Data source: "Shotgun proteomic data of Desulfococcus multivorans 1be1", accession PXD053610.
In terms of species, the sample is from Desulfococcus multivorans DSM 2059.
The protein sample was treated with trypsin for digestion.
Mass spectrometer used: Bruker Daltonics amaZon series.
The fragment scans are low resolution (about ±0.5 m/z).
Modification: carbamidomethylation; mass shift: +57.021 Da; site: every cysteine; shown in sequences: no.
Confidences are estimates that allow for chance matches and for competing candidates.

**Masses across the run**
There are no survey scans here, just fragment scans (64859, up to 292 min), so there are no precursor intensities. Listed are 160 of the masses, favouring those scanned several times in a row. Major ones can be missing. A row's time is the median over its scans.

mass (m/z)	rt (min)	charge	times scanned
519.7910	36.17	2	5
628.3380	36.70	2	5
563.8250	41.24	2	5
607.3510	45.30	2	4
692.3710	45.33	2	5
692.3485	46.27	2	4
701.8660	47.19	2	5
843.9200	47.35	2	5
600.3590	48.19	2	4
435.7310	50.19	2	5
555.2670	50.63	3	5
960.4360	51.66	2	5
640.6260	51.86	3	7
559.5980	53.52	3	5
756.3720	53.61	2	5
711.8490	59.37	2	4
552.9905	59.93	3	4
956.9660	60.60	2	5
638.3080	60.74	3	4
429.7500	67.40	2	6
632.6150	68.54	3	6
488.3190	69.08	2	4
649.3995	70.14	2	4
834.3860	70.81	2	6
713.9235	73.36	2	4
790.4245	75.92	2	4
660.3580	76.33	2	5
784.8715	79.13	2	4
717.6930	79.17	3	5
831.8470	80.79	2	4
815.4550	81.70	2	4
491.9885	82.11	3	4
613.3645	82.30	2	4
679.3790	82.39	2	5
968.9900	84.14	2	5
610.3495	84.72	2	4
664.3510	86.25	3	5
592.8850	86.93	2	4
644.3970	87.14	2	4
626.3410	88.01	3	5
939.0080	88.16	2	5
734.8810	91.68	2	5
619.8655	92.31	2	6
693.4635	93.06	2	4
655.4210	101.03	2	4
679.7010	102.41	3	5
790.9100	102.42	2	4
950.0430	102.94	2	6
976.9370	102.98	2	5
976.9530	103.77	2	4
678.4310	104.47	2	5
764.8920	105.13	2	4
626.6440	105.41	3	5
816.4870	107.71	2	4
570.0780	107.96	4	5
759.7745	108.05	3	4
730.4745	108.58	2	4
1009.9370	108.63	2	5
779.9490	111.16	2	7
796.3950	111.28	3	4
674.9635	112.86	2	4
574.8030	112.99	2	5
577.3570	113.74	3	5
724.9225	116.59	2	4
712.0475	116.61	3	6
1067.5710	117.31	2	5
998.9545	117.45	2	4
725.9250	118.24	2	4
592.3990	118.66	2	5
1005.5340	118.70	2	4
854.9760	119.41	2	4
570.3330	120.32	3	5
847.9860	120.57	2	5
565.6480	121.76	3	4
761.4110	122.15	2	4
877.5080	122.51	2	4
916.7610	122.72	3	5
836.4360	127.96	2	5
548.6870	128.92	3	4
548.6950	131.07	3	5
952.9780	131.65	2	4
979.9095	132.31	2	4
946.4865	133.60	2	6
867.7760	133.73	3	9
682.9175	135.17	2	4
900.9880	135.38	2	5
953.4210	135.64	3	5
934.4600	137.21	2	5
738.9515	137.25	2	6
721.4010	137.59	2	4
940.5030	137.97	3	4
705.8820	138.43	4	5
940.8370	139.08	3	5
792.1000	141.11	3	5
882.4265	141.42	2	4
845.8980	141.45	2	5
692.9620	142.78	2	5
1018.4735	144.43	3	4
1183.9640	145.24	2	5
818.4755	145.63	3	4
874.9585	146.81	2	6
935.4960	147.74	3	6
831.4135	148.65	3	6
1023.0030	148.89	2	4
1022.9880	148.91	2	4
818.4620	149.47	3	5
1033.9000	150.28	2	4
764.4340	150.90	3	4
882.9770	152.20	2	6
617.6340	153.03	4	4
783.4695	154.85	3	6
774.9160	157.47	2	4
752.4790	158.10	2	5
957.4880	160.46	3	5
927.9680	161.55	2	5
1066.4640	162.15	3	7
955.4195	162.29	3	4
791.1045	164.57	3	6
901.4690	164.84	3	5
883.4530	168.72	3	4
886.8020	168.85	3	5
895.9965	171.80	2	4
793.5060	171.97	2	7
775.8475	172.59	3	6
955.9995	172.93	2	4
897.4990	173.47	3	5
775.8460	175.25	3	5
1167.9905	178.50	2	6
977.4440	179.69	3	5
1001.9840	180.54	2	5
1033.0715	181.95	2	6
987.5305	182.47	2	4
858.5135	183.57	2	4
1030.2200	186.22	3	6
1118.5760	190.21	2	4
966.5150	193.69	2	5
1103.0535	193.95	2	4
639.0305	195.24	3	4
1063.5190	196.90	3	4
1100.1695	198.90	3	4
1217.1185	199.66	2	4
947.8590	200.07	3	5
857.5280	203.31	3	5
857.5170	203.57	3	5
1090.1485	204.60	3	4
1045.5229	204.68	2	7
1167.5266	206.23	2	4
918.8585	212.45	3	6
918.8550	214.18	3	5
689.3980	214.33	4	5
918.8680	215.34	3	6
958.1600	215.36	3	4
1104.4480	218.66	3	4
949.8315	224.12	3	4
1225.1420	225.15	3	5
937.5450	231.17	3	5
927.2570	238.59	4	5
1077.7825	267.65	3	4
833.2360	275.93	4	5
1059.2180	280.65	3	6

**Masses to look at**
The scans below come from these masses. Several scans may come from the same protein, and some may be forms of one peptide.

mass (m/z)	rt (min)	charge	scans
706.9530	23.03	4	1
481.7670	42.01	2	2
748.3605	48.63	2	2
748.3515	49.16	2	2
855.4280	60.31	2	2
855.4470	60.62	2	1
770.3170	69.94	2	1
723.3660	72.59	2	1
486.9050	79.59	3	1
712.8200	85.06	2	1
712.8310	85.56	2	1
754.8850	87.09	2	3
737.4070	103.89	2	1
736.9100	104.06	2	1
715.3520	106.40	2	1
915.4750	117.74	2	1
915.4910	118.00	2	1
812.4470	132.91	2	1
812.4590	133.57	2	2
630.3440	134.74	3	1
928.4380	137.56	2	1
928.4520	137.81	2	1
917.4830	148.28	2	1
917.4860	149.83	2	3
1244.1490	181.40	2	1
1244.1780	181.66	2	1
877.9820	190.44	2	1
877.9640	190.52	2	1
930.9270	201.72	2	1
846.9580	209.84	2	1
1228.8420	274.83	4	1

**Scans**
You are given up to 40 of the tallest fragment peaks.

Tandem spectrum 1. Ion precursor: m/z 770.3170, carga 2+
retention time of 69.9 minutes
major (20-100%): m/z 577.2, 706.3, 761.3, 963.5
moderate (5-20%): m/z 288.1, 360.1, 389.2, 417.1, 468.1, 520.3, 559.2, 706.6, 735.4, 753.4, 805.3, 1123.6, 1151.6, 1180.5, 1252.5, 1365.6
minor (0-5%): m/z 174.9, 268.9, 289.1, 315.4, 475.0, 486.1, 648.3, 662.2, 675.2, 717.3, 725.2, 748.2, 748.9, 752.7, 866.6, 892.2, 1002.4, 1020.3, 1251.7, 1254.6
Ions assigned: y_8 963.5, parent-H2O++ 761.3, b_6 577.2, y_12++ 706.3, b_13 1365.6, y_10 1180.5, b_6-H2O 559.2, y_6 735.4, y_3 or a_5 389.2, y_9 1123.6, b_11 1151.6, b_8 805.3, y_4 520.3, b_5 417.1, y_2 288.1, b_12 1252.5, b_4 360.1, b_9 892.2, y_1 174.9, b_10 1020.3, y_5 648.3, y_11 1251.7, y_6-H2O 717.3, b_10-H2O 1002.4, y_7 866.6
Ranking: {"GACAGCPMSQMTLR": "almost certain, 99%"}

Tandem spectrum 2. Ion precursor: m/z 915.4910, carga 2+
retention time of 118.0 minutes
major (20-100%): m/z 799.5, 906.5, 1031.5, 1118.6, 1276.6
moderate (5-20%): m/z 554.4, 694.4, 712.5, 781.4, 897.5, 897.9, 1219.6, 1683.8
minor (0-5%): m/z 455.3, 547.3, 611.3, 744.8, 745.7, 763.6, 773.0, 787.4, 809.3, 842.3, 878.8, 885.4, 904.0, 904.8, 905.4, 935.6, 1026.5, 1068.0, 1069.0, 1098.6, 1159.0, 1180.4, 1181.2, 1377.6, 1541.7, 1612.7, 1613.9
Ions assigned: y_9 1031.5, parent-H2O++ 906.5, y_10 1118.6, y_12 1276.6, b_8 799.5, b_8-H2O 781.4, b_7 712.5, b_5 554.4, y_11 1219.6, b_16 1683.8, b_7-H2O 694.4, b_6 611.3, y_15++ 809.3, y_14++ 744.8, y_5 547.3, b_14 1541.7, b_15 1612.7, b_15 isotope 1613.9, b_4 455.3
Ranking: {"VIELVGTSPNSWEEAAK": "almost certain, 99%"}

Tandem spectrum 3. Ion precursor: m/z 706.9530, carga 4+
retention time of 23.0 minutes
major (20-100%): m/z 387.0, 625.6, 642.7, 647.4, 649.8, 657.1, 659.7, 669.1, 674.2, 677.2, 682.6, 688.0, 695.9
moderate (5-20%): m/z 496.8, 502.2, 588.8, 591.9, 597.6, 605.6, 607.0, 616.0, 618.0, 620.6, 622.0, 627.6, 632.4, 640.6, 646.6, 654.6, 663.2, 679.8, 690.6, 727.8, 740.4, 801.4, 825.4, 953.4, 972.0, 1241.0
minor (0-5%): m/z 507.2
Ions assigned: none
Ranking: unidentified

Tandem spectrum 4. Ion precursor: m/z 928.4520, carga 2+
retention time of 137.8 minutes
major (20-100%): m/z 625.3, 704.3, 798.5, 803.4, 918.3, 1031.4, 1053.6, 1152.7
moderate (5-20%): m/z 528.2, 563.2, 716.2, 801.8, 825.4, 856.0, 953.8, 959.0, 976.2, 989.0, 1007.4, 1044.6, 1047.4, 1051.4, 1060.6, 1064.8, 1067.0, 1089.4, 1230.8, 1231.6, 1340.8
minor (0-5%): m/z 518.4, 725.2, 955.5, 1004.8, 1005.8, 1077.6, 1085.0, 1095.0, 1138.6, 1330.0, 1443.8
Ions assigned: y_9 1031.4, b_10 1053.6, b_11 1152.7, y_6 704.3, y_7 803.4, b_6 625.3, y_11 1231.6, b_8 825.4
Ranking: {"GVEPEITVEVVPEEQSD": "highly likely, 90%"}

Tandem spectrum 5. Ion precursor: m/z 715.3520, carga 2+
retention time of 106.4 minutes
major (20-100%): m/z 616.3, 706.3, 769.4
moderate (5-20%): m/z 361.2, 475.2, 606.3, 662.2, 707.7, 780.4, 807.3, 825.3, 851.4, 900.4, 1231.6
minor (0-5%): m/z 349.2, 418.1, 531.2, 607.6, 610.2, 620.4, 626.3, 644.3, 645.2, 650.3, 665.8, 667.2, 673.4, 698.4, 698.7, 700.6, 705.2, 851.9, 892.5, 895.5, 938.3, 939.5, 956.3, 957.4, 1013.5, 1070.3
Ions assigned: y_11++ 616.3, parent-H2O++ 706.3, y_11 1231.6, b_7 780.4, y_6 650.3, y_3 349.2, b_6 667.2, y_12++ 665.8, y_8 892.5, b_8 895.5
Ranking: {"VVPLEELDGEAMK": "almost certain, 99%"}

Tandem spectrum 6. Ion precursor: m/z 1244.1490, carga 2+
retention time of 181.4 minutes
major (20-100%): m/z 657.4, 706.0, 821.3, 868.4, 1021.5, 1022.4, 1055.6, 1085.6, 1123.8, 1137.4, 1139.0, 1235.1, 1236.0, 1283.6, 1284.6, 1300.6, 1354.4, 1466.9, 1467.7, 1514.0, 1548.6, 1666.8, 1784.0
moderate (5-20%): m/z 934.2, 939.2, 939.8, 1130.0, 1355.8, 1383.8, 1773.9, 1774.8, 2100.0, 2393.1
Ions assigned: y_6 706.0, y_22++ 1139.0, b_15 1466.9, b_17 1666.8, b_15 isotope 1467.7, parent-H2O++ 1235.1, y_14 1548.6, y_7 821.3, b_6 657.4, b_9 868.4, y_9 1021.5, y_22-H2O++ 1130.0, y_8 934.2, b_10 939.8, y_17 isotope 1774.8, y_17 1773.9
Ranking: {"IPAVLYGPGAETLALSIDTTDLEK": "highly likely, 90%"}

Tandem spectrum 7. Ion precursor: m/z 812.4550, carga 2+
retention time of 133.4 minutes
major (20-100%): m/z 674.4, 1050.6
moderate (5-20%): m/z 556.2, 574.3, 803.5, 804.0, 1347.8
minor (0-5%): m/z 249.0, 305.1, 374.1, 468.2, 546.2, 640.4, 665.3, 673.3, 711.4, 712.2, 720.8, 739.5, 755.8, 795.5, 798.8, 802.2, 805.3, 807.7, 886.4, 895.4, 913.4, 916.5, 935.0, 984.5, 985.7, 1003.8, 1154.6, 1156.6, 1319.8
Ions assigned: y_13++ 674.4, y_10 1050.6, b_5 574.3, b_5-H2O 556.2, y_13 1347.8, parent-H2O++ 803.5, y_7 711.4, a_5 546.2, b_12 1319.8, y_6 640.4, b_11 1156.6, b_9 984.5, y_4 468.2, y_7 isotope 712.2
Ranking: {"IYPSLPEIATAYTGK": "almost certain, 99%"}

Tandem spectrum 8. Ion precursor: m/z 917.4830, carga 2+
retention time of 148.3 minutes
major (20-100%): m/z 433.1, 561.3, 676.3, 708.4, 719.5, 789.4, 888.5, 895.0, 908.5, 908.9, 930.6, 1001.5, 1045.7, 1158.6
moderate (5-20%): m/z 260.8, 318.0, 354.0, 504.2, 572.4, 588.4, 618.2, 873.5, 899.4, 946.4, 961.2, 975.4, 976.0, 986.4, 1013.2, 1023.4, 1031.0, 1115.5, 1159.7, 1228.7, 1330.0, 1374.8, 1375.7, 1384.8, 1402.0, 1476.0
Ions assigned: y_6 561.3, parent-H2O++ 908.5, y_7 676.3, y_8 789.4, y_9 888.5, b_7 719.5, b_10 1045.7, y_4 433.1, b_11 1158.6, y_10 1001.5, b_9 946.4, b_11 isotope 1159.7, y_11 1115.5, y_3 318.0, y_13 1375.7, b_14-NH3 1384.8, y_5 504.2, b_14 1402.0, b_6-H2O 588.4, y_12 1228.7
Ranking: {"SGSQVFLNLVIDGADGNK": "almost certain, 99%"}

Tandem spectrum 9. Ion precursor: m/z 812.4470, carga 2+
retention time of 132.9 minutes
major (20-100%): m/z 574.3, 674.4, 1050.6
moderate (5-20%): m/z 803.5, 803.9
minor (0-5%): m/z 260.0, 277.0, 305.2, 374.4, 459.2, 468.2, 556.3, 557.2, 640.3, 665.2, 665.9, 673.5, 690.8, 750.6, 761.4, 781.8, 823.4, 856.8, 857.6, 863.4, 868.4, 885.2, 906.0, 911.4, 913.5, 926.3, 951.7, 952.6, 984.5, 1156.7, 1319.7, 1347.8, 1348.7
Same precursor as scan 7 and at about the same time. Recurring here: that scan's b_5, b_9, b_12, y_4, y_6, y_10, y_13 and y_13++.
Ions assigned: y_13++ 674.4, y_10 1050.6, b_5 574.3, parent-H2O++ 803.5, b_5-H2O 556.3, y_13 1347.8, y_4 468.2, b_9 984.5, y_6 640.3, b_8 913.5, b_5-H2O isotope 557.2, b_12 1319.7, y_3 305.2, y_13 isotope 1348.7
Ranking: {"IYPSLPEIATAYTGK": "almost certain, 99%"}

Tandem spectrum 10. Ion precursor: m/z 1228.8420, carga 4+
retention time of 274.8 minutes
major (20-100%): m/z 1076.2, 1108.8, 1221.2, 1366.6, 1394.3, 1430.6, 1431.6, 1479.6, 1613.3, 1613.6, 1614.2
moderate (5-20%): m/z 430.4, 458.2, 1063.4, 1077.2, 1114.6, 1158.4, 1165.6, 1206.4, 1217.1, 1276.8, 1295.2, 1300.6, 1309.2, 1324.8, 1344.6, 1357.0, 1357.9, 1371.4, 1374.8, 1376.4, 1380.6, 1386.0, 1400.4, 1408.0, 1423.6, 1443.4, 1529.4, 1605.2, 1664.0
Ions assigned: none
Ranking: unassigned

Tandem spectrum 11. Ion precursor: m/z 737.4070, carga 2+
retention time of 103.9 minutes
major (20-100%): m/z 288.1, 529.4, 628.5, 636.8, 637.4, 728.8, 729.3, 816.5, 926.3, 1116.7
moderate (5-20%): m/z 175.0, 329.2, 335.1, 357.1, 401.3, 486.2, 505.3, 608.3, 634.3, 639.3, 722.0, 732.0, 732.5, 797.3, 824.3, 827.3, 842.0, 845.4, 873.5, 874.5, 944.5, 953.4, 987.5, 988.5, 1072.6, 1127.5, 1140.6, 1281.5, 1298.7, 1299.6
Ions assigned: parent-NH3++ 728.8, y_12++ 636.8, y_4 529.4, y_5 628.5, y_7 816.5, y_10 1116.7, y_2 288.1, b_10-H2O 926.3, b_10 944.5, y_3 401.3, b_13 1298.7, y_8 873.5, b_9 845.4, y_9 987.5, y_1 175.0, b_4 357.1, b_13 isotope 1299.6, y_9 isotope 988.5, b_11 1072.6, a_4 329.2, b_5 486.2, y_8 isotope 874.5, b_9-H2O 827.3, b_7-H2O 639.3, y_11++ 608.3
Ranking: {"SIGVENGGMVQIIR at M+1": "almost certain, 99%"}

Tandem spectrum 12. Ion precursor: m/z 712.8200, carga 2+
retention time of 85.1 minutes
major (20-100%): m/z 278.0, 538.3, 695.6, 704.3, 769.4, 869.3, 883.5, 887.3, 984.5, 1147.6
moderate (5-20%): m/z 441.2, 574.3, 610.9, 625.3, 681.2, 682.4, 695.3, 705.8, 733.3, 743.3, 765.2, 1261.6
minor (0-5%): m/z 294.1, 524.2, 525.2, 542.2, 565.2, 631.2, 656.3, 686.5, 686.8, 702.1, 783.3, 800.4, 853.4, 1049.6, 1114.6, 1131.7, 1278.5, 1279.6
Ions assigned: parent-H2O++ 704.3, y_4 538.3, y_7 769.4, b_8-H2O 869.3, y_10 1147.6, y_9 984.5, y_8 883.5, b_2 278.0, b_8 887.3, y_6 682.4, b_3 or y_3 441.2, y_5 625.3, y_10++ 574.3, b_6 743.3, b_5 656.3, b_4-NH3 525.2, b_4-H2O 524.2, b_4 542.2, b_7-NH3 783.3, y_2 294.1, b_7 800.4, b_10-NH3 1114.6, y_11++ 631.2, b_10 1131.7, b_11 1278.5
Ranking: {"YNYTNSGSPFFK": "almost certain, 99%"}

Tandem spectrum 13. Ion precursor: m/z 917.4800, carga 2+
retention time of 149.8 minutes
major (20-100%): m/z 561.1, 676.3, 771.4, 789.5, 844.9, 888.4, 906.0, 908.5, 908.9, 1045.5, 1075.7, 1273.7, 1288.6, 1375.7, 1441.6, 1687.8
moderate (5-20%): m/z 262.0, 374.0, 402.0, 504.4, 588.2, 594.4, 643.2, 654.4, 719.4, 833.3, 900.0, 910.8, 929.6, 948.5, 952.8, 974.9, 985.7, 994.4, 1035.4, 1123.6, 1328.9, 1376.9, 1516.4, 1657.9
Same precursor as scan 8, but 2 min later. Recurring here: scan 8's b_7, b_10, y_6, y_7, y_8, y_9 and y_13.
Ions assigned: parent-H2O++ 908.5, y_7 676.3, b_10 1045.5, y_6 561.1, b_17 1687.8, b_12 1273.7, y_8-H2O 771.4, y_9 888.4, y_8 789.5, y_13 1375.7, b_6-H2O 588.2, b_8 833.3, b_7 719.4
Ranking: {"SGSQVFLNLVIDGADGNK": "almost certain, 99%"}

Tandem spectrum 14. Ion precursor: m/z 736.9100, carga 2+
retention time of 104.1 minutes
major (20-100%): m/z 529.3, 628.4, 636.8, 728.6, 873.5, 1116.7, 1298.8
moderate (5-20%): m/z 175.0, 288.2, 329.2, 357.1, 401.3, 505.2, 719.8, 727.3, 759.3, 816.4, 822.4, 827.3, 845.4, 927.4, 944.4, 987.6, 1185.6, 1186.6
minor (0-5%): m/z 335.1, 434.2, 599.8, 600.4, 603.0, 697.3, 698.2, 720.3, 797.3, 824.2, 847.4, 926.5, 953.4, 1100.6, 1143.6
Ions assigned: y_12++ 636.8, y_4 529.3, b_13 1298.8, y_8 873.5, y_5 628.4, y_10 1116.7, y_7 816.4, b_10 944.4, b_10-NH3 927.4, b_9-H2O 827.3, y_3 401.3, y_9 987.6, y_1 175.0, a_4 329.2, b_4 357.1, b_9 845.4, y_6 759.3, y_2 288.2, b_12 1185.6, b_10-H2O 926.5, b_8-NH3 697.3, b_6 600.4
Ranking: {"SIGVENGGMVQIIR": "almost certain, 99%"}

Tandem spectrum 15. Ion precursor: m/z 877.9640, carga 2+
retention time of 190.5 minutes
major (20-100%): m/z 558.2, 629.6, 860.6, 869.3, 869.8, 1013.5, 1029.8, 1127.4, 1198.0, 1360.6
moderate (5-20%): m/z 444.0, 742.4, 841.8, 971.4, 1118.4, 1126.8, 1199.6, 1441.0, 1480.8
Ions assigned: y_5 558.2, y_6 629.6, parent-NH3++ 869.8, parent-H2O++ 869.3, b_10 1013.5, b_5 or y_4 444.0, b_11 1126.8, y_7 742.4, y_8 841.8
Ranking: {"DGGDVELVEVLANGIVR": "highly likely, 90%"}

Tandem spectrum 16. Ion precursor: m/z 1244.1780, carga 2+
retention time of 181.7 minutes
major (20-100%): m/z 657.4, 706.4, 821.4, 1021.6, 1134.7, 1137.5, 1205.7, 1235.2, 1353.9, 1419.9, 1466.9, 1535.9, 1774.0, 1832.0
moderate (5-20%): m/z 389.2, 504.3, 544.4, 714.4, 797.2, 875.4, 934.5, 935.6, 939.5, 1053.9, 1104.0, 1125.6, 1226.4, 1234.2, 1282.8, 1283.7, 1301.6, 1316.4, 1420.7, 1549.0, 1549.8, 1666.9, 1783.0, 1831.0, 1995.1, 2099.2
Same precursor as scan 6 and at about the same time. Recurring here: scan 6's b_15, b_17, y_6, y_7, y_8, y_9, y_14 and y_17.
Ions assigned: parent-H2O++ 1235.2, y_9 1021.6, b_15 1466.9, y_17 1774.0, y_7 821.4, y_11 1205.7, y_10 1134.7, b_14 1353.9, b_6 657.4, y_13 1419.9, b_16-H2O 1535.9, y_6 706.4, b_21 2099.2, b_7 714.4, y_18 1831.0, y_3 389.2, y_21++ 1104.0, b_17 1666.9, y_4 504.3, y_13 isotope 1420.7, y_8 934.5, b_10 939.5, b_13 1282.8, y_14 1549.0, y_12-NH3 1301.6
Ranking: {"IPAVLYGPGAETLALSIDTTDLEK": "almost certain, 99%"}

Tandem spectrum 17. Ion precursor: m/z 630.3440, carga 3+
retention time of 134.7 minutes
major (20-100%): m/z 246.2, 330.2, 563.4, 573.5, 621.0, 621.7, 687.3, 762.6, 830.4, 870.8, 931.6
Ions assigned: none
Ranking: unassigned

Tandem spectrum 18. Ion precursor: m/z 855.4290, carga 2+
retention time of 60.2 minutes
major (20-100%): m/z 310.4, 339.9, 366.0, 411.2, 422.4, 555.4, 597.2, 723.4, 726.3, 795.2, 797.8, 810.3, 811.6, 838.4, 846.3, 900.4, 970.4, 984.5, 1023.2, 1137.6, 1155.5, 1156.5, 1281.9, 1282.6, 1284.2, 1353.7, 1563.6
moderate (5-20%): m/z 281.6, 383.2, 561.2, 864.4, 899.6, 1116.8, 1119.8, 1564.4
Ions assigned: y_8 810.3, b_14 1155.5, y_13 1281.9, parent-H2O++ 846.3, y_5 555.4, b_6-H2O 411.2, y_10 984.5, b_11 900.4, b_9 726.3, y_7 723.4, b_8 597.2, b_14 isotope 1156.5, b_5-H2O 339.9, b_18 1563.6, b_18 isotope 1564.4
Ranking: {"GSAAAAPAESSSPAPPTLK": "highly likely, 90%"}

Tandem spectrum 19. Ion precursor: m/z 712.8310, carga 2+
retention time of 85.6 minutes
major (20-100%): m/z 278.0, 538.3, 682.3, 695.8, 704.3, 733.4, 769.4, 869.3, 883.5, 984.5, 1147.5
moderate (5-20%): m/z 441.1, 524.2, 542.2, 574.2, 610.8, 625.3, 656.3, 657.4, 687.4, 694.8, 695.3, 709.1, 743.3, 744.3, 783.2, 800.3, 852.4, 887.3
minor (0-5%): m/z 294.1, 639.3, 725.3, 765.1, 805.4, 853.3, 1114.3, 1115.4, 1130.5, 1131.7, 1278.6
The same precursor as scan 12 and at about the same time. Shared peaks include scan 12's y_4, y_5, y_6, y_7, y_8, y_9, y_10 and y_10++.
Ions assigned: parent-H2O++ 704.3, y_4 538.3, b_8-H2O 869.3, y_7 769.4, y_10 1147.5, y_9 984.5, y_6 682.3, b_2 278.0, y_8 883.5, b_8 887.3, y_5 625.3, b_3 441.1, b_4-H2O 524.2, y_10++ 574.2, b_7-NH3 783.2, b_4 542.2, b_6 743.3, b_5 656.3, b_7 800.3, b_11 1278.6, y_2 294.1, b_5-NH3 639.3, b_10-NH3 1114.3, y_10-NH3 1130.5, b_6-H2O 725.3
Ranking: {"YNYTNSGSPFFK": "almost certain, 99%"}

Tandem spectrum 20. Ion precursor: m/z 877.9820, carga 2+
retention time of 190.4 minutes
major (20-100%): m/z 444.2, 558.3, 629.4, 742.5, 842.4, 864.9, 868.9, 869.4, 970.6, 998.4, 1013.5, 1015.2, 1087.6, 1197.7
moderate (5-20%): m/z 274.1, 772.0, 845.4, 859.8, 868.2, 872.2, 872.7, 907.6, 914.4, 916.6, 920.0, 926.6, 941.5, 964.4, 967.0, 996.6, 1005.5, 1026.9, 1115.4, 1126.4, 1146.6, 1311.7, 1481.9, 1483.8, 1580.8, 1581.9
Same precursor as scan 15 and at about the same time. Shared peaks include that scan's b_10, b_11, y_5, y_6 and y_7.
Ions assigned: parent-H2O++ 869.4, y_9 970.6, b_5 or y_4 444.2, b_10 1013.5, y_5 558.3, y_6 629.4, b_12 1197.7, y_7 742.5, b_9 914.4, y_2 274.1, b_11 1126.4, b_16 1580.8, b_13 or y_12 1311.7, b_15 1481.9
Ranking: {"DGGDVELVEVLANGIVR": "almost certain, 99%"}

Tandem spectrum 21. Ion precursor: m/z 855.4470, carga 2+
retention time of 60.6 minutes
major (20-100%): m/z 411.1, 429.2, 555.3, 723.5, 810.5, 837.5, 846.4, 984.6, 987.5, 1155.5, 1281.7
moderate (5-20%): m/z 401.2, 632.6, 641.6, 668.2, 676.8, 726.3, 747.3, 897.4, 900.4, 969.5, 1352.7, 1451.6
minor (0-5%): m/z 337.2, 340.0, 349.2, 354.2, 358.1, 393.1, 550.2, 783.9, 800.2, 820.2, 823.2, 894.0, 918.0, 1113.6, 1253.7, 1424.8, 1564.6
Same precursor as scan 18 and at about the same time. The peaks in common include that scan's b_9, b_11, b_14, y_5, y_7, y_8, y_10 and y_13.
Ions assigned: y_13 1281.7, y_5 555.3, b_14 1155.5, y_8 810.5, parent-H2O++ 846.4, b_6-H2O 411.1, y_7 723.5, b_6 429.2, b_12 987.5, y_10 984.6, y_14 1352.7, b_11 900.4, y_13++ 641.6, b_12-H2O 969.5, y_14++ 676.8, y_9 897.4, b_9 726.3, a_6 401.2, b_5 358.1, y_11 1113.6
Ranking: {"GSAAAAPAESSSPAPPTLK": "highly likely, 90%"}

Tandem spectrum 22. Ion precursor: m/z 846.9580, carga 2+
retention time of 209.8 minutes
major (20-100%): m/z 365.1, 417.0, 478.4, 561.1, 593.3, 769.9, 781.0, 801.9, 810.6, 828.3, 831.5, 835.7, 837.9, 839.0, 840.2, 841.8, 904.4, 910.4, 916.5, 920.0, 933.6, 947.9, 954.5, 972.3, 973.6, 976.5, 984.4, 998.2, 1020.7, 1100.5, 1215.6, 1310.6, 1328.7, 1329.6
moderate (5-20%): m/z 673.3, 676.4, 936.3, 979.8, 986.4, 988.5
Ions assigned: y_3 365.1, y_5 593.3, b_12 1328.7, b_10 1100.5, parent-H2O++ 837.9, y_8 933.6, y_4 478.4, b_12 isotope 1329.6, b_12-H2O 1310.6, y_9 1020.7, b_11 1215.6, y_8-NH3 916.5, b_6 673.3
Ranking: {"EVEALMSNILDIFAK": "highly likely, 90%"}

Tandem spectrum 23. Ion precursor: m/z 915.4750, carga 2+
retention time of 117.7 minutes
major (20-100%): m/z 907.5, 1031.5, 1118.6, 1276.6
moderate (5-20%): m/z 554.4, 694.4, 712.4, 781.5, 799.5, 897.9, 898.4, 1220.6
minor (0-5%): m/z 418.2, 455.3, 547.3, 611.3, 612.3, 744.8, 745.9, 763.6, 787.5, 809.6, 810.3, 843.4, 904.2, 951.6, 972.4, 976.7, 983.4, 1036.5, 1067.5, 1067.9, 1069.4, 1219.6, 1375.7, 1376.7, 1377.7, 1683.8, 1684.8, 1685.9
The same precursor as scan 2 and at about the same time. Shared peaks include that scan's b_5, b_7, b_8, b_16, y_5, y_9, y_10 and y_12.
Ions assigned: y_9 1031.5, parent-NH3++ 907.5, y_10 1118.6, y_12 1276.6, b_8 799.5, b_7 712.4, b_8-H2O 781.5, b_5 554.4, b_7-H2O 694.4, b_4 455.3, y_5 547.3, b_16 1683.8
Ranking: {"VIELVGTSPNSWEEAAK": "almost certain, 99%"}

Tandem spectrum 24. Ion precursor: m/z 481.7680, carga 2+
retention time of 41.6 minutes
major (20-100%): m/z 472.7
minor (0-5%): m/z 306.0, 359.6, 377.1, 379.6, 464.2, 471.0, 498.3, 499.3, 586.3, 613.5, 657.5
Ions assigned: parent-H2O++ 472.7, b_5 464.2, y_5 586.3, b_4 377.1, b_3 306.0
Ranking: {"GFTASPQVR": "almost certain, 99%"}

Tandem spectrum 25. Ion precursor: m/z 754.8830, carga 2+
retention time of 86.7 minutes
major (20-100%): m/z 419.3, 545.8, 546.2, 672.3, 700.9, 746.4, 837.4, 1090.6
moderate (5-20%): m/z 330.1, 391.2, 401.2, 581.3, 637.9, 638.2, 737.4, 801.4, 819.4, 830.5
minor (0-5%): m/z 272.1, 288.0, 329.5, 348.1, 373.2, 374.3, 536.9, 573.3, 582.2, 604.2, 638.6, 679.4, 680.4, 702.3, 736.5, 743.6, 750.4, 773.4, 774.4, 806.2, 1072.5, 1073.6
Ions assigned: y_10 1090.6, y_6 672.3, b_4 419.3, y_10++ 545.8, b_8 837.4, b_8-H2O 819.4, y_8 830.5, y_11++ 581.3, a_4 391.2, y_12++ 637.9, b_3-H2O 330.1, b_4-H2O 401.2, b_7 736.5, y_7 773.4, b_3 348.1, y_2-NH3 272.1, b_6 679.4, y_7 isotope 774.4, y_10-NH3 1073.6, y_10-H2O 1072.5
Ranking: {"FSLAPYGTPGTQNR": "highly likely, 90%"}

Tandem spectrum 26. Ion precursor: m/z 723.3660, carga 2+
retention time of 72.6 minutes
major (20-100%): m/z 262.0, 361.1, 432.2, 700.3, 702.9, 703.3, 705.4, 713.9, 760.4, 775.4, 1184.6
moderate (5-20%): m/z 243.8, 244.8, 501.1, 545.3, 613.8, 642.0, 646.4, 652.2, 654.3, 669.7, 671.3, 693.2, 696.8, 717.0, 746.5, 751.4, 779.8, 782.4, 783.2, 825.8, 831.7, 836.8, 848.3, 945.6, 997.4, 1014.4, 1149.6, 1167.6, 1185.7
Ions assigned: parent-H2O++ 713.9, y_7 775.4, y_4 432.2, y_2 262.0, y_3 361.1, b_12 1184.6, y_12++ 652.2, b_10 1014.4, b_7 671.3, y_9 945.6, y_6 646.4, y_5 545.3, b_10-NH3 997.4, b_5 501.1, b_12 isotope 1185.7, b_7-NH3 654.3, b_8-NH3 783.2, b_12-NH3 1167.6, b_8-H2O 782.4
Ranking: {"AADNEGIETIAVSR": "almost certain, 99%"}

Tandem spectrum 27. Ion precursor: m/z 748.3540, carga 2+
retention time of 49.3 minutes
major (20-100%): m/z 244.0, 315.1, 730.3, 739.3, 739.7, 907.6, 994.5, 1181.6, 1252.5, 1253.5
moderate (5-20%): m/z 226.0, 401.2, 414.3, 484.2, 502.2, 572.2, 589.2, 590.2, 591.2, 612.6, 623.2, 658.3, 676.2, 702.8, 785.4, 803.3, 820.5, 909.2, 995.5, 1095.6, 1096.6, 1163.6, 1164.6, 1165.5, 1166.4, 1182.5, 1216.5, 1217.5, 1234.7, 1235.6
Ions assigned: parent-H2O++ 739.7, b_12 1252.5, y_3 315.1, y_8 907.6, y_2 or a_3 244.0, b_11 1181.6, b_12 isotope 1253.5, y_9 994.5, y_10 1095.6, y_7 820.5, b_11-NH3 1164.6, b_11-H2O 1163.6, b_12-H2O 1234.7, b_5-H2O 484.2, y_2-H2O 226.0, b_12-H2O isotope 1235.6, b_11 isotope 1182.5, b_5 502.2, b_6 589.2, b_11-NH3 isotope 1165.5, y_7-NH3 803.3, y_4 414.3, y_10 isotope 1096.6, b_7-H2O 658.3, b_7 676.2, b_4 401.2
Ranking: {"VGDETSSYNEVAPK": "almost certain, 99%"}

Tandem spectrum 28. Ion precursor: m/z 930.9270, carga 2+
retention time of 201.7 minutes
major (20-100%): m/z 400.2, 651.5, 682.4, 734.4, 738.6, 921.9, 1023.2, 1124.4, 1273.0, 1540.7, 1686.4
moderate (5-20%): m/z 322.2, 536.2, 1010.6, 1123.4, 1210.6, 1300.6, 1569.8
Ions assigned: parent-H2O++ 921.9, b_15 1686.4, y_5 651.5, y_6 738.6, b_10 1123.4, b_11 1210.6, y_4 536.2, y_2 322.2, b_9 1010.6
Ranking: {"TDMITMMDALSDDVFR": "highly likely, 85%"}

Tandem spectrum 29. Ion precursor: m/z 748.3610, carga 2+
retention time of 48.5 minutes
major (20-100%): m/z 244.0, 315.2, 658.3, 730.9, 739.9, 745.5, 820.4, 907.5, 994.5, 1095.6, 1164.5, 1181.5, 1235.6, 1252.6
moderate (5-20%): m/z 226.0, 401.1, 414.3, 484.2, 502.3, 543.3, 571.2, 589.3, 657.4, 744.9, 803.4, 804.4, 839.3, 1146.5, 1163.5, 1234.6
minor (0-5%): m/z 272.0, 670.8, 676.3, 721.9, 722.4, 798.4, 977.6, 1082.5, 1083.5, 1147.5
The same precursor as scan 27. The peaks in common include scan 27's b_11, b_12, y_3, y_4, y_7, y_8, y_9 and y_10.
Ions assigned: b_12 1252.6, y_7 820.4, y_3 315.2, b_11 1181.5, a_3 or y_2 244.0, y_8 907.5, y_9 994.5, y_10 1095.6, b_12-NH3 1235.6, b_7-H2O 658.3, b_11-NH3 1164.5, b_8 839.3, b_5-H2O 484.2, y_5 543.3, b_5 502.3, y_6 657.4, y_4 414.3, b_6-H2O 571.2, y_2-H2O 226.0, b_4 401.1, b_6 589.3, b_12-H2O 1234.6, b_11-H2O 1163.5, y_7-NH3 803.4, b_7 676.3, b_10 1082.5, y_9-NH3 977.6
Ranking: {"VGDETSSYNEVAPK": "almost certain, 99%"}

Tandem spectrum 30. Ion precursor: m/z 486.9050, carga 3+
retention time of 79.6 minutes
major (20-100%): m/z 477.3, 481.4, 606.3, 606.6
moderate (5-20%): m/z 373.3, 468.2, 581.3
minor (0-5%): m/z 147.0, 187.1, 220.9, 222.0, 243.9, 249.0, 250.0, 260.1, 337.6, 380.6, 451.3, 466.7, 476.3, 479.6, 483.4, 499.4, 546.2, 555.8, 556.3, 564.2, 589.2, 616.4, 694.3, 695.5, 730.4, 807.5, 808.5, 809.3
Ions assigned: parent-H2O+++ 481.4, y_4-H2O 468.2, y_1 147.0
Ranking: {"ENEKDLEDIPEK": "almost certain, 99%"}

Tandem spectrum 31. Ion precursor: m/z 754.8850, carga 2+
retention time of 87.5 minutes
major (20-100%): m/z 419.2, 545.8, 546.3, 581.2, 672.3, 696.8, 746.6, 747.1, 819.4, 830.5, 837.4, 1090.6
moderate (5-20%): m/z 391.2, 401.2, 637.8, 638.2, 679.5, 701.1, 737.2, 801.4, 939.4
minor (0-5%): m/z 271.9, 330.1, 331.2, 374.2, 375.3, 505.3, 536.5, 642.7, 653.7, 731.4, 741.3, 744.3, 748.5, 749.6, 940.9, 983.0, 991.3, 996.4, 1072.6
Same precursor as scan 25. Recurring here: scan 25's b_6, b_8, y_6, y_8, y_10, y_10++, y_11++ and y_12++.
Ions assigned: y_10 1090.6, y_6 672.3, y_10++ 546.3, b_4 419.2, y_11++ 581.2, b_8 837.4, b_8-H2O 819.4, y_8 830.5, b_6 679.5, a_4 391.2, b_4-H2O 401.2, y_12++ 638.2, b_3-NH3 331.2, b_3-H2O 330.1, y_10-H2O 1072.6
Ranking: {"FSLAPYGTPGTQNR": "highly likely, 90%"}

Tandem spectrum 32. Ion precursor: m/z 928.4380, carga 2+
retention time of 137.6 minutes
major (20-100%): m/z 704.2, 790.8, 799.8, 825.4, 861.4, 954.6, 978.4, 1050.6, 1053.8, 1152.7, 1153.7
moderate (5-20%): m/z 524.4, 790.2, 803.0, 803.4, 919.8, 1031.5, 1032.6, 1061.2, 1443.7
The same precursor as scan 4 and at about the same time. Recurring here: scan 4's b_8, b_10, b_11, y_6, y_7 and y_9.
Ions assigned: y_6 704.2, b_10 1053.8, b_11 1152.7, b_8 825.4, b_9 954.6, b_11 isotope 1153.7, parent-H2O++ 919.8, y_7 803.4, y_9 1031.5
Ranking: {"GVEPEITVEVVPEEQSD": "highly likely, 90%"}

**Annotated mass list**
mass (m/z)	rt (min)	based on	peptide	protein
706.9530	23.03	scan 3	no label	-
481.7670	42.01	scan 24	GFTASPQVR	Polysaccharide lyase (S7TGT4)
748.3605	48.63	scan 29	VGDETSSYNEVAPK	Polysaccharide lyase (S7TGT4)
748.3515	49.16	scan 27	VGDETSSYNEVAPK	Polysaccharide lyase (S7TGT4)
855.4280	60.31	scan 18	GSAAAAPAESSSPAPPTLK	Polysaccharide lyase (S7TGT4)
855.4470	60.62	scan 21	GSAAAAPAESSSPAPPTLK	Polysaccharide lyase (S7TGT4)
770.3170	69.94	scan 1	GACAGCPMSQMTLR	Nitrogen-fixing NifU domain-containing protein (S7U564)
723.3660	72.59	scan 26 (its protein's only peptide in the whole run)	AADNEGIETIAVSR	UspA domain-containing protein (S7U2Q2) (rests on one peptide)
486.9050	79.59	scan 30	ENEKDLEDIPEK	lon
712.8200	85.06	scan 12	YNYTNSGSPFFK	Polysaccharide lyase (S7TGT4)
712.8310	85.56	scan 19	YNYTNSGSPFFK	Polysaccharide lyase (S7TGT4)
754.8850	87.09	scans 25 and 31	FSLAPYGTPGTQNR	Polysaccharide lyase (S7TGT4)
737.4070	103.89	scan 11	SIGVENGGMVQIIR at M+1	rplY
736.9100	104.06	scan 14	SIGVENGGMVQIIR	rplY
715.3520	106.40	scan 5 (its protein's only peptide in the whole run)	VVPLEELDGEAMK	Enoyl-CoA hydratase domain-containing protein 3, mitochondrial (S7V355) (rests on one peptide)
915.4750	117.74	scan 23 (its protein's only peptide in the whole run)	VIELVGTSPNSWEEAAK	Transporter (S7TUF6) (rests on one peptide)
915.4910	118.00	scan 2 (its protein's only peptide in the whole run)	VIELVGTSPNSWEEAAK	Transporter (S7TUF6) (rests on one peptide)
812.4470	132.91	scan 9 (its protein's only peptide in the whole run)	IYPSLPEIATAYTGK	Cytochrome c class I (S7TQM6) (rests on one peptide)
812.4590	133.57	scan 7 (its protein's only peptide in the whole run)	IYPSLPEIATAYTGK	Cytochrome c class I (S7TQM6) (rests on one peptide)
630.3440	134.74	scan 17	no label	-
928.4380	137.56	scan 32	GVEPEITVEVVPEEQSD	rplI
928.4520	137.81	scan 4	GVEPEITVEVVPEEQSD	rplI
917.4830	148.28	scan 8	SGSQVFLNLVIDGADGNK	rplY
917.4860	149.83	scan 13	SGSQVFLNLVIDGADGNK	rplY
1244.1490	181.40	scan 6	IPAVLYGPGAETLALSIDTTDLEK	rplY
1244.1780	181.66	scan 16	IPAVLYGPGAETLALSIDTTDLEK	rplY
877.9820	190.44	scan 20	DGGDVELVEVLANGIVR	Nitrogen-fixing NifU domain-containing protein (S7U564)
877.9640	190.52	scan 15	DGGDVELVEVLANGIVR	Nitrogen-fixing NifU domain-containing protein (S7U564)
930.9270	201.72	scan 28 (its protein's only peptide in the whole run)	TDMITMMDALSDDVFR	5-formyltetrahydrofolate cyclo-ligase (S7UXI6) (rests on one peptide)
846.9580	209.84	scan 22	EVEALMSNILDIFAK	lon
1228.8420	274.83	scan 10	no label	-

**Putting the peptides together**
- Scans 1, 15 and 20: 2 peptides of Nitrogen-fixing NifU domain-containing protein (dsmv_1105, S7U564). These scans cover residues 19-35 and 40-53 of its 73 residues.
- Scans 6, 8, 11, 13, 14 and 16: 3 peptides of Large ribosomal subunit protein bL25 (rplY, S7UK40). These scans cover residues 28-51, 57-74 and 116-129 of its 212 residues.
- Scans 12, 18, 19, 21, 24, 25, 27, 29 and 31: 5 peptides of Polysaccharide lyase (dsmv_0716, S7TGT4). These scans cover residues 66-79, 86-94, 196-207 and 253-285 of its 290 residues.
- Scans 22 and 30: 2 peptides of Lon protease (lon, S7V3J1). These scans cover residues 136-150 and 749-760 of its 784 residues.